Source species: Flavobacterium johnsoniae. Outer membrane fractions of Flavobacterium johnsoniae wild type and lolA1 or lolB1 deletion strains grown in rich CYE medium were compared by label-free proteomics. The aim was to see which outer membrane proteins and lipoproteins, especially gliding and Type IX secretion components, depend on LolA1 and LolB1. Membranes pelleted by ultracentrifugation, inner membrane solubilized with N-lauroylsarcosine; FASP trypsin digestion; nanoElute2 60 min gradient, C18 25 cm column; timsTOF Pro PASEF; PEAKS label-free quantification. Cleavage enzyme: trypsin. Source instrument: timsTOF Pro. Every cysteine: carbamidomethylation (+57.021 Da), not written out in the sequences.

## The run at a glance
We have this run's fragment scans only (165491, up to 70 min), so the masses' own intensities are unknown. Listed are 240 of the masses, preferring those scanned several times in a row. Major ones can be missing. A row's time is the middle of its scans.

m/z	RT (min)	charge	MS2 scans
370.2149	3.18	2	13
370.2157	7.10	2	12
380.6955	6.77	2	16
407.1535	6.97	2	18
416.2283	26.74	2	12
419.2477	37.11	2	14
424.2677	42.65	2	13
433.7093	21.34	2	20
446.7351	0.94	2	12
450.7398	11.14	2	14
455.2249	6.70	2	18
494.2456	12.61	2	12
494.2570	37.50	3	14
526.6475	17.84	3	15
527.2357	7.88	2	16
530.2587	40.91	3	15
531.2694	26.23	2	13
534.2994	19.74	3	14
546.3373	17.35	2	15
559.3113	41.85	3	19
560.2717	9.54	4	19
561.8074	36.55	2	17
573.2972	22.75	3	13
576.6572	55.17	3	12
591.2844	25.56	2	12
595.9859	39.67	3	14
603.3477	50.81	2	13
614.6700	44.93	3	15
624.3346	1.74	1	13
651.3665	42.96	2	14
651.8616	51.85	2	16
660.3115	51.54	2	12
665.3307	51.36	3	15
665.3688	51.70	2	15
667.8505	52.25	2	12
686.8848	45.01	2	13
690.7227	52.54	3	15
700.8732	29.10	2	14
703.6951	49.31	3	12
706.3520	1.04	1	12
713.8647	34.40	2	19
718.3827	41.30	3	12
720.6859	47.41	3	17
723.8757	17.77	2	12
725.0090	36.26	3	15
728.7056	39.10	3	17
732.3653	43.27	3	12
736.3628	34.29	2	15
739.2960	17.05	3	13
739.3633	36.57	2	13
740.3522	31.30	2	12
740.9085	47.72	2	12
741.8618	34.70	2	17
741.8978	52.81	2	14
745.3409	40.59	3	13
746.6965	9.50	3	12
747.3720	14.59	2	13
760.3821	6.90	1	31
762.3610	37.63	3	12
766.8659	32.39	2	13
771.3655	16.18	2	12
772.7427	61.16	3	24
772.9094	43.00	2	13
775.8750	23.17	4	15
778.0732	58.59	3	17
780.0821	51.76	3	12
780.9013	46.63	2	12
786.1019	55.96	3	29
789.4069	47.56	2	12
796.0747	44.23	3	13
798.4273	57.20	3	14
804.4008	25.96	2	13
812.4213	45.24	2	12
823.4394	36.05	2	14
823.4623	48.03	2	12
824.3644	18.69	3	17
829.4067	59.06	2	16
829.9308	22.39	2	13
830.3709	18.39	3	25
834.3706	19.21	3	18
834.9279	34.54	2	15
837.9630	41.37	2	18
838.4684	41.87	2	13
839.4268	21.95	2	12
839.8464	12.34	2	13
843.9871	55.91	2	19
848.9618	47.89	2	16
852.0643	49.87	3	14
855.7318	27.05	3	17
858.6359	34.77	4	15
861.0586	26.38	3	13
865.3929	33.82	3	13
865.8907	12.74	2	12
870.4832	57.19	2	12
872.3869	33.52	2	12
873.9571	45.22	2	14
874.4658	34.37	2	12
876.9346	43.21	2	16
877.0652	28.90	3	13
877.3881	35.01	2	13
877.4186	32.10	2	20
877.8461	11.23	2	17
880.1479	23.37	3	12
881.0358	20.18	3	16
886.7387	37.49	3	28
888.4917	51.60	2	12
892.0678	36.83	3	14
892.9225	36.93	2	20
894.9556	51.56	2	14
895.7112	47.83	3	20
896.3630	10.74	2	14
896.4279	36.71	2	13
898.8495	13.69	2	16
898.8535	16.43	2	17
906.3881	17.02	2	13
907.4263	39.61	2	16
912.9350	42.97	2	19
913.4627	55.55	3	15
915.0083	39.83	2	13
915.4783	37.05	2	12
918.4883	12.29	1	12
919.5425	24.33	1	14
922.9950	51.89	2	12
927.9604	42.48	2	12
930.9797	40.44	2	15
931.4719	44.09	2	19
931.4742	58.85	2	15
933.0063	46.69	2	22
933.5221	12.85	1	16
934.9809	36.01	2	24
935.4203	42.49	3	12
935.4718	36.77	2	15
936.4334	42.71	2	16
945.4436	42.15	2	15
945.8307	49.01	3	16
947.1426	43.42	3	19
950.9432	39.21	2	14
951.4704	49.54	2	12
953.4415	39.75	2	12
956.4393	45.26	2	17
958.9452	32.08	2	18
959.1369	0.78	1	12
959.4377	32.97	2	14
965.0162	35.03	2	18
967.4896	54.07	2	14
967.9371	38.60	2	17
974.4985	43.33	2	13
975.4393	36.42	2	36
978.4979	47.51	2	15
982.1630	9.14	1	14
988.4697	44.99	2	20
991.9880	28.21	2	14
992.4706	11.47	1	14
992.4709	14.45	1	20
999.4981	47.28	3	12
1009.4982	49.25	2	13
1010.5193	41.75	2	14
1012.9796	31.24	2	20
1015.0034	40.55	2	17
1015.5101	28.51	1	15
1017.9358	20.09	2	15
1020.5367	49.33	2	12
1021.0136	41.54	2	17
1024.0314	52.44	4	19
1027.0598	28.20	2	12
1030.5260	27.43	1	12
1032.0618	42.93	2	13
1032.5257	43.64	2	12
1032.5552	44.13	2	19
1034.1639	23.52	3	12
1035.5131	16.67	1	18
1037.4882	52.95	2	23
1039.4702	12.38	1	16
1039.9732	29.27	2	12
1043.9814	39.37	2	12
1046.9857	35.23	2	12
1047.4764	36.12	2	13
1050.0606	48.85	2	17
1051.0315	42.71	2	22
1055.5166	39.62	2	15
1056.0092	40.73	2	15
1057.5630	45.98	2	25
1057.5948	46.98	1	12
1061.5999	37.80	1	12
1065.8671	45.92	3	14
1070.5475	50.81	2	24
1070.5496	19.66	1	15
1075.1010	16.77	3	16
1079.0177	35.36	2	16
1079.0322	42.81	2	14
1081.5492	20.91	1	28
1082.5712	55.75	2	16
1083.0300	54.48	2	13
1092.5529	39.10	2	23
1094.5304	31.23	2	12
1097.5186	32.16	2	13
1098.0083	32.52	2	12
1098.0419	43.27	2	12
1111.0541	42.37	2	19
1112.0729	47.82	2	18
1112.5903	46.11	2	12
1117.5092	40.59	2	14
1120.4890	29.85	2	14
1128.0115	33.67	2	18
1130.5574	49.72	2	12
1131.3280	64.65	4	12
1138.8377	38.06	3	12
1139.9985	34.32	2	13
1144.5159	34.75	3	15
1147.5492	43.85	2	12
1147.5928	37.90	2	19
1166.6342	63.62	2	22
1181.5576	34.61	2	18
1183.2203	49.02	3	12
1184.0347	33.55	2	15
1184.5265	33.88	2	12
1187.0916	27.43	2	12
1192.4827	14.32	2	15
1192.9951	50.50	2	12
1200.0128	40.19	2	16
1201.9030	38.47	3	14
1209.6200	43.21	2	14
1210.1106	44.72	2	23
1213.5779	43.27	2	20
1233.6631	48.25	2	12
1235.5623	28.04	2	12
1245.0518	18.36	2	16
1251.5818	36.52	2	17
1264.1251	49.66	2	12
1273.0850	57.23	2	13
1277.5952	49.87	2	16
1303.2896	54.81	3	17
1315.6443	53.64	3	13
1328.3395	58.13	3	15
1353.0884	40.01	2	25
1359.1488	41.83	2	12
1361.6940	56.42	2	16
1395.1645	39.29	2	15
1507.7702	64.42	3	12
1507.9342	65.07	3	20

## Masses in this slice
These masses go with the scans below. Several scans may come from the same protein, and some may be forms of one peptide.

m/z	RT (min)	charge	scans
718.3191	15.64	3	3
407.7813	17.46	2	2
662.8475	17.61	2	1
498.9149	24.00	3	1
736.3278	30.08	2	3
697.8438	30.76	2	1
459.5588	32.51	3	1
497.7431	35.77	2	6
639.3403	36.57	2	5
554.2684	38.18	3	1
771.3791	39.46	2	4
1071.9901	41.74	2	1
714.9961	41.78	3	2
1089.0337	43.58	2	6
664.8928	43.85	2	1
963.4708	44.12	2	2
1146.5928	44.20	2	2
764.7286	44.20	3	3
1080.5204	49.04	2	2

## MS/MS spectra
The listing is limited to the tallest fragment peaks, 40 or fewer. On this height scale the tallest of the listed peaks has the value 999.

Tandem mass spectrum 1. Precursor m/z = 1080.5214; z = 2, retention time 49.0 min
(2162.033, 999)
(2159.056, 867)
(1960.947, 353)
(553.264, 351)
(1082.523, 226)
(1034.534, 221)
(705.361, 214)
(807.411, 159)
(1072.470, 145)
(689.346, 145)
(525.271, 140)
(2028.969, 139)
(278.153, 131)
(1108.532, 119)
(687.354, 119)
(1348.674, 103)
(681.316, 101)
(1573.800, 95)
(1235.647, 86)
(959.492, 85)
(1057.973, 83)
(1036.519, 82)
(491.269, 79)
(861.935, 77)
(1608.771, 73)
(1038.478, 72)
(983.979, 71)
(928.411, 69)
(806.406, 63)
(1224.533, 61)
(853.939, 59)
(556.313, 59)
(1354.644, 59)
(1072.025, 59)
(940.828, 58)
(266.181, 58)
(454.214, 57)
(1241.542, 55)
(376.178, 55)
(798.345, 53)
Ion assignments: 553.264 [b6] | 1034.534 [y9] | 705.361 [y6] | 525.271 [a6] | 278.153 [y2] | 687.354 [y6-18] | 1348.674 [y12] | 681.316 [b7] | 491.269 [y4] | 806.406 [y7] | 1224.533 [b12-17] | 853.939 [y15(2+)] | 1354.644 [b13] | 1072.025 [precursor-17(2+)] | 1241.542 [b12]
Interpretation: (pyro)-QSPTGVQMNSIDLTDVNVMK
How sure: high
Source protein: Wza (wza, A5FN23)

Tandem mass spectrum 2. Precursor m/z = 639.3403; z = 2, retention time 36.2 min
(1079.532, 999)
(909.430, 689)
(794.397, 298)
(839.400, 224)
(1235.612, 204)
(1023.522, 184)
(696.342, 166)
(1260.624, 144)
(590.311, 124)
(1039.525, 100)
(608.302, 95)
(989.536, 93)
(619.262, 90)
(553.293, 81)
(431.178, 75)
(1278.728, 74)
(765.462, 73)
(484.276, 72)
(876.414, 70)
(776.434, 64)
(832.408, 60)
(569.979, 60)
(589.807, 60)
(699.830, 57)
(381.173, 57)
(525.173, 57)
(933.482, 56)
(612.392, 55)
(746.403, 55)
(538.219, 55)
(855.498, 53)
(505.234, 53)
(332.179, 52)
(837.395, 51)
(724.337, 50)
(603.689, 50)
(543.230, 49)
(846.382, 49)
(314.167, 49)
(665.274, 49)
Ion assignments: 1079.532 [y10] | 909.430 [y8] | 794.397 [y7] | 608.302 [y5] | 431.178 [int(DVSE)] | 484.276 [b5] | 589.807 [y11(2+)]
Interpretation: VVGIDVSEFQGK
How sure: fairly high
Source protein: Glycoside hydrolase (BKM63_02830, A0A1J7CU43)

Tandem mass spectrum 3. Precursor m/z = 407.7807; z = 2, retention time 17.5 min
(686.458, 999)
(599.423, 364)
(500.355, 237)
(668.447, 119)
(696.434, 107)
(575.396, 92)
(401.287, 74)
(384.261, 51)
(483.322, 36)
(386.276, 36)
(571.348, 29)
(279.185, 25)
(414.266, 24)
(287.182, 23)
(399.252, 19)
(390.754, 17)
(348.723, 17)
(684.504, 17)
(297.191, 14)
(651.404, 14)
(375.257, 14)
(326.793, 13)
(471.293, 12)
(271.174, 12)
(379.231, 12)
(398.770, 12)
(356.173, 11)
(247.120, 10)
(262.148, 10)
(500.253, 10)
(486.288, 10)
Ion assignments: 686.458 [y6] | 599.423 [y5] | 500.355 [y4] | 668.447 [y6-18] | 401.287 [y3] | 384.261 [y3-17] | 386.276 [a4] | 414.266 [b4] | 297.191 [b3-18] | 271.174 [y2-17] | 398.770 [precursor-18(2+)]
Interpretation: KSVVIIR
How sure: high
Source protein: Wza (wza, A5FN23)

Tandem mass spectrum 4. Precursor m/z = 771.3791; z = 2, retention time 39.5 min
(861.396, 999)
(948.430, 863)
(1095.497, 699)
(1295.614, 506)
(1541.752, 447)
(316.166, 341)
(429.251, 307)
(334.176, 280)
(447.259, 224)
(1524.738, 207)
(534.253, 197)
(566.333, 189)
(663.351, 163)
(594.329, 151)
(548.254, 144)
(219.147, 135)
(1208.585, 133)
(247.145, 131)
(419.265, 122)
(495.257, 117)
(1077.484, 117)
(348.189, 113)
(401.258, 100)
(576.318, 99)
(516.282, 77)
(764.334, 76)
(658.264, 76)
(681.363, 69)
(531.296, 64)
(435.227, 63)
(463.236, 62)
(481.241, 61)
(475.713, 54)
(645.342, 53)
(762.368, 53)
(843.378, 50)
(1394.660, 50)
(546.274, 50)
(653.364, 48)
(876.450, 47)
Ion assignments: 861.396 [y9] | 948.430 [y10] | 1095.497 [y11] | 1295.614 [y13] | 1541.752 [precursor] | 316.166 [b3-18] | 429.251 [b4-18] | 334.176 [b3] | 447.259 [b4] | 534.253 [y6] | 566.333 [a5] | 663.351 [b6-18] | 594.329 [b5] | 548.254 [y11(2+)] | 219.147 [a2] | 1208.585 [y12] | 247.145 [b2] | 419.265 [a4] | 1077.484 [y11-18] | 576.318 [b5-18] | 764.334 [y8] | 681.363 [b6] | 435.227 [int(SIFS)] | 762.368 [precursor-18(2+)] | 843.378 [y9-18] | 653.364 [a6]
Interpretation: FVSIFSPTESGADGK
How sure: high
Source protein: Wza (wza, A5FN23)

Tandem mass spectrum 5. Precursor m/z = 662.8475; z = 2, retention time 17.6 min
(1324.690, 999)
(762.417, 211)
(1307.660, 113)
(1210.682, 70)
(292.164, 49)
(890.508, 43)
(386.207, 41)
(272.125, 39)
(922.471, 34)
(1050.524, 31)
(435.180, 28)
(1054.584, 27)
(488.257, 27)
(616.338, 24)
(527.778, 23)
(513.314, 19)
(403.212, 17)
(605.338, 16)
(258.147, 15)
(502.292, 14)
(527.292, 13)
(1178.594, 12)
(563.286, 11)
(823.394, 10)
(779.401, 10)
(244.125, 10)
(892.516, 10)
Ion assignments: 1324.690 [precursor] | 762.417 [y6] | 890.508 [y7] | 386.207 [y3-17] | 272.125 [b3] | 922.471 [b8] | 1050.524 [b9] | 435.180 [b4] | 605.338 [y10(2+)] | 258.147 [y2-17] | 502.292 [y4] | 527.292 [y8(2+)] | 1178.594 [b10] | 563.286 [b5] | 823.394 [b7] | 244.125 [a3]
Interpretation: DGVYKPYVQQK
How sure: high
Source protein: Putative metalloprotease (SAMN05444388_103210, A0A1M5KTU8)

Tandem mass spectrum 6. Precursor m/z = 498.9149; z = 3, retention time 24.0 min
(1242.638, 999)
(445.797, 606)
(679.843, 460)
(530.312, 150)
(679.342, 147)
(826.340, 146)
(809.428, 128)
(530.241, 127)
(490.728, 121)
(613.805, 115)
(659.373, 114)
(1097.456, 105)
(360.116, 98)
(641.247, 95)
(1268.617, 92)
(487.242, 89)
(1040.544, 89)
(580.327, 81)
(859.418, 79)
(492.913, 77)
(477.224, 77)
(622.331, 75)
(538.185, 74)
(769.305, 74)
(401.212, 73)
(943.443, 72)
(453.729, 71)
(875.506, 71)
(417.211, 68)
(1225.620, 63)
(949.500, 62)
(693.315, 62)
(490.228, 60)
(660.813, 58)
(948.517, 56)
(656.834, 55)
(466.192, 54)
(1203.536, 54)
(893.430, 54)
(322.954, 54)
Ion assignments: no ion series assigned
Interpretation: none found

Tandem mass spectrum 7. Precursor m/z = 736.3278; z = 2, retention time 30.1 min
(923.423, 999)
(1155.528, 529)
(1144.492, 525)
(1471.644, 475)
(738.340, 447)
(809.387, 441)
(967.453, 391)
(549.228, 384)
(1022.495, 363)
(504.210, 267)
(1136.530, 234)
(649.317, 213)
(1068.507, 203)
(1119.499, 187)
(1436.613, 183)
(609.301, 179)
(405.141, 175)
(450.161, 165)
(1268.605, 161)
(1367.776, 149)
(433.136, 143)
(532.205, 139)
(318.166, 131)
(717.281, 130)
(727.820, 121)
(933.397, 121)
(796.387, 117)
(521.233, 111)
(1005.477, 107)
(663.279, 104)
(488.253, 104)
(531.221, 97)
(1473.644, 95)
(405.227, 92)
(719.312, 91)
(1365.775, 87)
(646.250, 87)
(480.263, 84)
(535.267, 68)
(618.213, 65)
Ion assignments: 923.423 [y8] | 1471.644 [precursor] | 738.340 [y6] | 809.387 [y7] | 549.228 [b5] | 1022.495 [y9] | 1136.530 [y10] | 1119.499 [y10-17] | 609.301 [y5] | 450.161 [b4] | 433.136 [b4-17] | 532.205 [b5-17] | 717.281 [b7-17] | 727.820 [precursor-17(2+)] | 521.233 [a5] | 1005.477 [y9-17] | 663.279 [b6] | 531.221 [b5-18] | 646.250 [b6-17] | 480.263 [y4]
Interpretation: N(deam)GYNVNAEESAFR
How sure: fairly high
Source protein: Putative metalloprotease (SAMN05444388_103210, A0A1M5KTU8)

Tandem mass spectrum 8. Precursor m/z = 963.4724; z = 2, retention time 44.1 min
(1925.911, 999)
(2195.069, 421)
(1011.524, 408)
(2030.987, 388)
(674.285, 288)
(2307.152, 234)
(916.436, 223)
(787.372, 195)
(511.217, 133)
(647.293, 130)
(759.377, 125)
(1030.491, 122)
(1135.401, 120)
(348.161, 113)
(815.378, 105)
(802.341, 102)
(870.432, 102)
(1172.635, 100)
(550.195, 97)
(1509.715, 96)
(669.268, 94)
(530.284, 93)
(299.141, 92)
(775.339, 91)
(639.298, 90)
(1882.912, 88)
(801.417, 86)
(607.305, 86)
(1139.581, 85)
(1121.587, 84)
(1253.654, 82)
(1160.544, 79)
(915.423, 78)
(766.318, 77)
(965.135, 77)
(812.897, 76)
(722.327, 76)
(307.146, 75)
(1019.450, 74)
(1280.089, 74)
Ion assignments: 1011.524 [y8] | 674.285 [b5] | 787.372 [b6] | 511.217 [b4] | 759.377 [a6] | 348.161 [b3] | 1139.581 [y9] | 1121.587 [y9-18] | 915.423 [b7]
Interpretation: SPYYYLQPNDYIYVK
How sure: fairly high
Source protein: Wza (wza, A5FN23)

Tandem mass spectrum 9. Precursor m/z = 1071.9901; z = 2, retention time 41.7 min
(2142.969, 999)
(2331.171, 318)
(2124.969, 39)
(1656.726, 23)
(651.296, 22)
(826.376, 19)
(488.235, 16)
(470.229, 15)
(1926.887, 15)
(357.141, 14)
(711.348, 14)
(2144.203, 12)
Ion assignments: 2142.969 [precursor] | 651.296 [b6] | 826.376 [y7] | 488.235 [b5] | 1926.887 [y17] | 357.141 [b4-18] | 711.348 [y6]
Interpretation: SESALYFDGFTVDDHGNIR
How sure: fairly high
Source protein: Wza (wza, A5FN23)

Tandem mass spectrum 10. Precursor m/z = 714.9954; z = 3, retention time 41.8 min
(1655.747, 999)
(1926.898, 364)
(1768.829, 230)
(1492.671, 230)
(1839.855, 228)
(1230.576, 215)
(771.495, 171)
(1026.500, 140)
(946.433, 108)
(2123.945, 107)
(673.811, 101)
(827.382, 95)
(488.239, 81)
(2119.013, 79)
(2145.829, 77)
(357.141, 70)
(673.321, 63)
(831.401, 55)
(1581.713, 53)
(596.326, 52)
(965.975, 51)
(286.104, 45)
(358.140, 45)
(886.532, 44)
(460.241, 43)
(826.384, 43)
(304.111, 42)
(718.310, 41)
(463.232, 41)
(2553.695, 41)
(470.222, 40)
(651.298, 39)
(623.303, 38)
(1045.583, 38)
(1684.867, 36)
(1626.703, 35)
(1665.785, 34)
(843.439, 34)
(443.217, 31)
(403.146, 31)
Same neutral mass as scan 9, at another charge and at about the same time. Recurring here: that scan's b5, b6, y7 and y17.
Ion assignments: 1655.747 [y14] | 1926.898 [y17] | 1768.829 [y15] | 1492.671 [y13] | 1839.855 [y16] | 1230.576 [y11] | 1026.500 [y9] | 488.239 [b5] | 357.141 [b4-18] | 673.321 [y12(2+)] | 596.326 [y5] | 286.104 [b3-18] | 460.241 [a5] | 826.384 [y7] | 304.111 [b3] | 463.232 [y8(2+)] | 470.222 [b5-18] | 651.298 [b6] | 623.303 [a6]
Interpretation: SESALYFDGFTVDDHGNIR
How sure: high
Source protein: Wza (wza, A5FN23)

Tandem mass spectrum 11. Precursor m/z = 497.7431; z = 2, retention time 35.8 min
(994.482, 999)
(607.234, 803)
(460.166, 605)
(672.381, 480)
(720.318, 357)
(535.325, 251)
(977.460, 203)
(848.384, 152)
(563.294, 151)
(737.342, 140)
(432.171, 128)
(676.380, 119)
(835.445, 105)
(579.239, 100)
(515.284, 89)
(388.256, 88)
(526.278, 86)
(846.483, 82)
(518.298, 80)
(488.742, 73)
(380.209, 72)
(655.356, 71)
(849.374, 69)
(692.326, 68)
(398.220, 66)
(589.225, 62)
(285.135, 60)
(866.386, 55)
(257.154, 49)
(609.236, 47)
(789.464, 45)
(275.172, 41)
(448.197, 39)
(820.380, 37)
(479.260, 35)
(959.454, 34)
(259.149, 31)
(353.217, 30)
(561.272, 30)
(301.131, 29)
Ion assignments: no ion series assigned
Interpretation: no reliable match

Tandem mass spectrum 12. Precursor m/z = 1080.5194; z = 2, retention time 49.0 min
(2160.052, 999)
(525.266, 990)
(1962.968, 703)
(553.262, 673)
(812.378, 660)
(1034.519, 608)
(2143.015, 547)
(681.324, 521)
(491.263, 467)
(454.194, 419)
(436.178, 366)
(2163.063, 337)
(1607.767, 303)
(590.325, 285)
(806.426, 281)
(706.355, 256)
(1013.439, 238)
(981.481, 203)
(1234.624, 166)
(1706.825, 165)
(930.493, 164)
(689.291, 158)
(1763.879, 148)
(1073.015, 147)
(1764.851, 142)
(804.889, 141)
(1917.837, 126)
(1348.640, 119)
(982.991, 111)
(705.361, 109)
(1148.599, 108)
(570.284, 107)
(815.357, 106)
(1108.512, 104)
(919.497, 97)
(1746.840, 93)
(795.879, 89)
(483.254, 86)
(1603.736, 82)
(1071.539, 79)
Same precursor as scan 1 and at about the same time. Recurring here: that scan's b6, b7, y4, y6 and y9.
Ion assignments: 525.266 [a6] | 553.262 [b6] | 1034.519 [y9] | 681.324 [b7] | 491.263 [y4] | 454.194 [b5] | 436.178 [b5-18] | 1607.767 [y14] | 590.325 [y5] | 1013.439 [b10] | 981.481 [y18(2+)] | 1234.624 [y11] | 1706.825 [y15] | 1763.879 [y16] | 705.361 [y6] | 1108.512 [b11-18] | 919.497 [y8] | 1746.840 [y16-17] | 795.879 [y14-17(2+)] | 483.254 [int(PTGVQ)]
Interpretation: (pyro)-QSPTGVQMNSIDLTDVNVMK
How sure: high
Source protein: Wza (wza, A5FN23)

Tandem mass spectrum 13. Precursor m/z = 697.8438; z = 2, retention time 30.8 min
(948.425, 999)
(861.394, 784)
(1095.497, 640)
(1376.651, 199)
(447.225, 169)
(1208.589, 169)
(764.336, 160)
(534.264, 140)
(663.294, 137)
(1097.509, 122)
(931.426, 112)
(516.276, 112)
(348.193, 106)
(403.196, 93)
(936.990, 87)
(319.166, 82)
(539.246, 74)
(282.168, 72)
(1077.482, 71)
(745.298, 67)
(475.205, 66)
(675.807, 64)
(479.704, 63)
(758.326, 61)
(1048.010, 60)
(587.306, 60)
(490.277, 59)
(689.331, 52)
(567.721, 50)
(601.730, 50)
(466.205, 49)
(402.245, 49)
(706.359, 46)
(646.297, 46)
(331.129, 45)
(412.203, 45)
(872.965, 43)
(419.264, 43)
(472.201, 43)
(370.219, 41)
Relative to scan 4, this peptide measures about 147.07 Da lighter. Shared peaks include scan 4's y8, y9, y10, y11 and y12.
Ion assignments: 948.425 [y10] | 861.394 [y9] | 1095.497 [y11] | 447.225 [y5] | 1208.589 [y12] | 764.336 [y8] | 663.294 [y7] | 516.276 [b5-18] | 348.193 [int(SIF)] | 319.166 [y3] | 539.246 [y11-18(2+)] | 1077.482 [y11-18] | 689.331 [precursor-17(2+)] | 466.205 [y10-17(2+)] | 472.201 [int(PTESG)]
Interpretation: VSIFSPTESGADGK
How sure: high
Source protein: Wza (wza, A5FN23)

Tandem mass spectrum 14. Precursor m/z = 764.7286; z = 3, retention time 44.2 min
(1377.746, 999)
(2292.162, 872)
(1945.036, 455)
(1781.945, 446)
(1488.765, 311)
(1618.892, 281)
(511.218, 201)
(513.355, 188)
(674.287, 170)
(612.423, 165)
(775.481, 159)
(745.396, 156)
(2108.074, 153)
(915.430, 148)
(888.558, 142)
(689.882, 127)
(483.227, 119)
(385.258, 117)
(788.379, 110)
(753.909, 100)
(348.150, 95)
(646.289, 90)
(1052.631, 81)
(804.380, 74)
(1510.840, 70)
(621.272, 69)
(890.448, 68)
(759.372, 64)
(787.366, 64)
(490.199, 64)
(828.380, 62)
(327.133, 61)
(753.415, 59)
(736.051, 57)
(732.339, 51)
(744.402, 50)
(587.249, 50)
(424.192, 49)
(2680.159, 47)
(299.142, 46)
Compared with scan 8, the neutral mass is about 366.23 Da heavier. Recurring here: that scan's b4, b5, b6 and b7. Moved by the same mass: that scan's y8 to 1377.746 (y11 here).
Ion assignments: 1377.746 [y11] | 2292.162 [precursor] | 1945.036 [y15] | 1781.945 [y14] | 1488.765 [y12-17] | 1618.892 [y13] | 511.218 [b4] | 513.355 [y4] | 674.287 [b5] | 612.423 [y5] | 775.481 [y6] | 2108.074 [y16] | 915.430 [b7] | 888.558 [y7] | 483.227 [a4] | 385.258 [y3] | 348.150 [b3] | 646.289 [a5] | 759.372 [a6] | 787.366 [b6] | 490.199 [int(YYY)] | 327.133 [int(YY)] | 753.415 [y12(2+)] | 744.402 [y12-18(2+)] | 587.249 [int(PYYY)]
Interpretation: SPYYYLQPNDYIYVKPLR
How sure: high
Source protein: Wza (wza, A5FN23)

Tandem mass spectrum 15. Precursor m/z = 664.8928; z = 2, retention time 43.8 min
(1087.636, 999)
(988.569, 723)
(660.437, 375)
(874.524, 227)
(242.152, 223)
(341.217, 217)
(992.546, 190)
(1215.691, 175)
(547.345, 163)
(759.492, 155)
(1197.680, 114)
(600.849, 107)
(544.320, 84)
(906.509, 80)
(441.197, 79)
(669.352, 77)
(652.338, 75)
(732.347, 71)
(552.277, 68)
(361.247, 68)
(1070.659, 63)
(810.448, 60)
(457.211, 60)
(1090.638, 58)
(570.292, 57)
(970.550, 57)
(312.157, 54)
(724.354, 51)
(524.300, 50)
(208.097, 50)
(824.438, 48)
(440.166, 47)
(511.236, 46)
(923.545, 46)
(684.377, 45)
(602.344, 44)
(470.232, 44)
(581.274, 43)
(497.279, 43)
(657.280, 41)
Ion assignments: 1087.636 [y10] | 988.569 [y9] | 660.437 [y6] | 874.524 [y8] | 242.152 [b2] | 341.217 [b3] | 1215.691 [y11] | 547.345 [y5] | 759.492 [y7] | 1197.680 [y11-18] | 544.320 [y10(2+)] | 669.352 [b6] | 652.338 [b6-17] | 552.277 [b5-18] | 361.247 [y3] | 570.292 [b5] | 970.550 [y9-18]
Interpretation: LQVNDVLSVTIK
How sure: high
Source protein: Wza (wza, A5FN23)

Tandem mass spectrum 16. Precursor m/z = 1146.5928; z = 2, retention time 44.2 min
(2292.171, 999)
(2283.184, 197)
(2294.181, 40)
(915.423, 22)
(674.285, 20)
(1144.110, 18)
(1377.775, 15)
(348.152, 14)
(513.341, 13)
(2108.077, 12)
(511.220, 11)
Same neutral mass as scan 14, in a different charge state and at about the same time. Recurring here: that scan's b3, b4, b5, b7, y11 and y16.
Ion assignments: 2292.171 [precursor] | 915.423 [b7] | 674.285 [b5] | 1377.775 [y11] | 348.152 [b3] | 513.341 [y4] | 2108.077 [y16] | 511.220 [b4]
Interpretation: SPYYYLQPNDYIYVKPLR
How sure: fairly high
Source protein: Wza (wza, A5FN23)

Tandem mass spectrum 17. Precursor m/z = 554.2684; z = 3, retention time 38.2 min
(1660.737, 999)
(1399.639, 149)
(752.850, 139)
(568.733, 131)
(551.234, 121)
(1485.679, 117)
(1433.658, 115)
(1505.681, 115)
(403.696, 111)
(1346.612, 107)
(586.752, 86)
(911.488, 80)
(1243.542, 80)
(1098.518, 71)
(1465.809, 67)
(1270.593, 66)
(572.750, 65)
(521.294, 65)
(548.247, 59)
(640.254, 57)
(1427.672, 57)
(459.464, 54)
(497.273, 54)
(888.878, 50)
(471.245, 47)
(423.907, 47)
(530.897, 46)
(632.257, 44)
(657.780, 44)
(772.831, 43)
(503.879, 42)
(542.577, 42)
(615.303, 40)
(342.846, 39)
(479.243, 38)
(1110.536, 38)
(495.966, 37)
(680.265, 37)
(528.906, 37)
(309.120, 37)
Ion assignments: 752.850 [y15(2+)] | 1433.658 [y14] | 1346.612 [y13] | 1243.542 [b13] | 1098.518 [y11] | 1427.672 [b15]
Interpretation: GVASFTLSNADAAALSK with a calcium ion in place of two protons (+37.947 Da) (unlocalised)
How sure: low
Source protein: Putative metalloprotease (SAMN05444388_103210, A0A1M5KTU8), if the peptide is right

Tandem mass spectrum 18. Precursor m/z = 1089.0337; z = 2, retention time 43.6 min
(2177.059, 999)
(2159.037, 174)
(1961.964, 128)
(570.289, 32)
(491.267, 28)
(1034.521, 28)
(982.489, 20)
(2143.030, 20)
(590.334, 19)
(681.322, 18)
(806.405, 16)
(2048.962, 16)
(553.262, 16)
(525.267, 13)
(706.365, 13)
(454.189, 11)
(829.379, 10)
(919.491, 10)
Against scan 1, the neutral mass is about 17.02 Da heavier. The peaks in common include that scan's y4, y7 and y9. Moved by the same mass: scan 1's b6 to 570.289.
Ion assignments: 2177.059 [precursor] | 1961.964 [y18] | 570.289 [b6] | 491.267 [y4] | 1034.521 [y9] | 590.334 [y5] | 681.322 [b7-17] | 806.405 [y7] | 553.262 [b6-17] | 454.189 [b5-17] | 829.379 [b8] | 919.491 [y8]
Interpretation: QSPTGVQMNSIDLTDVNVMK
How sure: fairly high
Source protein: Wza (wza, A5FN23)

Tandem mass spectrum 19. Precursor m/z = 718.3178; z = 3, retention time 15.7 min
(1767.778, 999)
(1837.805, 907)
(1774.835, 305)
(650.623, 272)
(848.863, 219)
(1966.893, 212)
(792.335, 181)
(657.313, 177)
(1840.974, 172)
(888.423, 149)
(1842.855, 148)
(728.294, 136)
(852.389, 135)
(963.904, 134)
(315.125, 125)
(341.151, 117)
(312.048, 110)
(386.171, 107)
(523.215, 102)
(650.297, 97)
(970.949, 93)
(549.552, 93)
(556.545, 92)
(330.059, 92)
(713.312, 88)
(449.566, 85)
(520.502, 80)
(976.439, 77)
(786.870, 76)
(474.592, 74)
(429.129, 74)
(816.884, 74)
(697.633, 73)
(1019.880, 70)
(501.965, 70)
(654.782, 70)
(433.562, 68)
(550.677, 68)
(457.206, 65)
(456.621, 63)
Ion assignments: no ion series assigned
Interpretation: none found

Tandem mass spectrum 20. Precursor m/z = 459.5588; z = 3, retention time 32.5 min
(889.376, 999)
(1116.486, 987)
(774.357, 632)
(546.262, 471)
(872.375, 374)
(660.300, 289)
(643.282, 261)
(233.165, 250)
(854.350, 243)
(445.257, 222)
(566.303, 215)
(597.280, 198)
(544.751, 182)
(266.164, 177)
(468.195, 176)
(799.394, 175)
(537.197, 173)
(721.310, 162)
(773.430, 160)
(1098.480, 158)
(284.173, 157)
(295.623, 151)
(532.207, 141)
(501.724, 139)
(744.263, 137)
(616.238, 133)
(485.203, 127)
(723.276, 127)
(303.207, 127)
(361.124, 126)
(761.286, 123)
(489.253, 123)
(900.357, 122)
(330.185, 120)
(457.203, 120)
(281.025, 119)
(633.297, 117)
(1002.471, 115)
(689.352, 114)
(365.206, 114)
Ion assignments: 889.376 [y7] | 1116.486 [y10] | 774.357 [y6] | 546.262 [y4] | 660.300 [y5] | 643.282 [y5-17] | 233.165 [a2] | 1098.480 [y10-18] | 284.173 [y2] | 457.203 [int(LDNN)] | 1002.471 [y8]
Interpretation: LFGGLDNNFDHK
How sure: high
Source protein: Uncharacterized protein (SAMN05444388_10779, A0A1M5QL58)

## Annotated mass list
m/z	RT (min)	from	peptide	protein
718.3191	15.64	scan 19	no label	-
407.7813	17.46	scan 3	KSVVIIR	wza
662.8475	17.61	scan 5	DGVYKPYVQQK	Putative metalloprotease (A0A1M5KTU8)
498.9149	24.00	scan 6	no label	-
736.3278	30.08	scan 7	N(deam)GYNVNAEESAFR	Putative metalloprotease (A0A1M5KTU8)
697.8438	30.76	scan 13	VSIFSPTESGADGK	wza
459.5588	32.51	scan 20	LFGGLDNNFDHK	Uncharacterized protein (A0A1M5QL58)
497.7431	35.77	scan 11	no label	-
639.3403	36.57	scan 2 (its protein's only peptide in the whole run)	VVGIDVSEFQGK	Glycoside hydrolase (A0A1J7CU43) (rests on one peptide)
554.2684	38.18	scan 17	GVASFTLSNADAAALSK with a calcium ion in place of two protons (+37.947 Da); the site is not settled (only a guess)	Putative metalloprotease (A0A1M5KTU8), if the peptide is right
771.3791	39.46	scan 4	FVSIFSPTESGADGK	wza
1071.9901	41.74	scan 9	SESALYFDGFTVDDHGNIR	wza
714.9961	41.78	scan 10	SESALYFDGFTVDDHGNIR	wza
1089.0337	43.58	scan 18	QSPTGVQMNSIDLTDVNVMK	wza
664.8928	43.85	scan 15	LQVNDVLSVTIK	wza
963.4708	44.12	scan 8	SPYYYLQPNDYIYVK	wza
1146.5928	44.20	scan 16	SPYYYLQPNDYIYVKPLR	wza
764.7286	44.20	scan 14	SPYYYLQPNDYIYVKPLR	wza
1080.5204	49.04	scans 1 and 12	(pyro)-QSPTGVQMNSIDLTDVNVMK	wza

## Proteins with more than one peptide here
- Scans 1, 3, 4, 8, 9, 10, 12, 13, 14, 15, 16 and 18: 8 peptides of Wza (wza, A5FN23). These scans cover residues 51-62, 68-101 and 186-230 of its 263 residues.
- Scans 5 and 7: 2 peptides of Putative metalloprotease (SAMN05444388_103210, A0A1M5KTU8). These scans cover residues 205-217 and 255-265 of its 290 residues. Scan 17 may belong here too.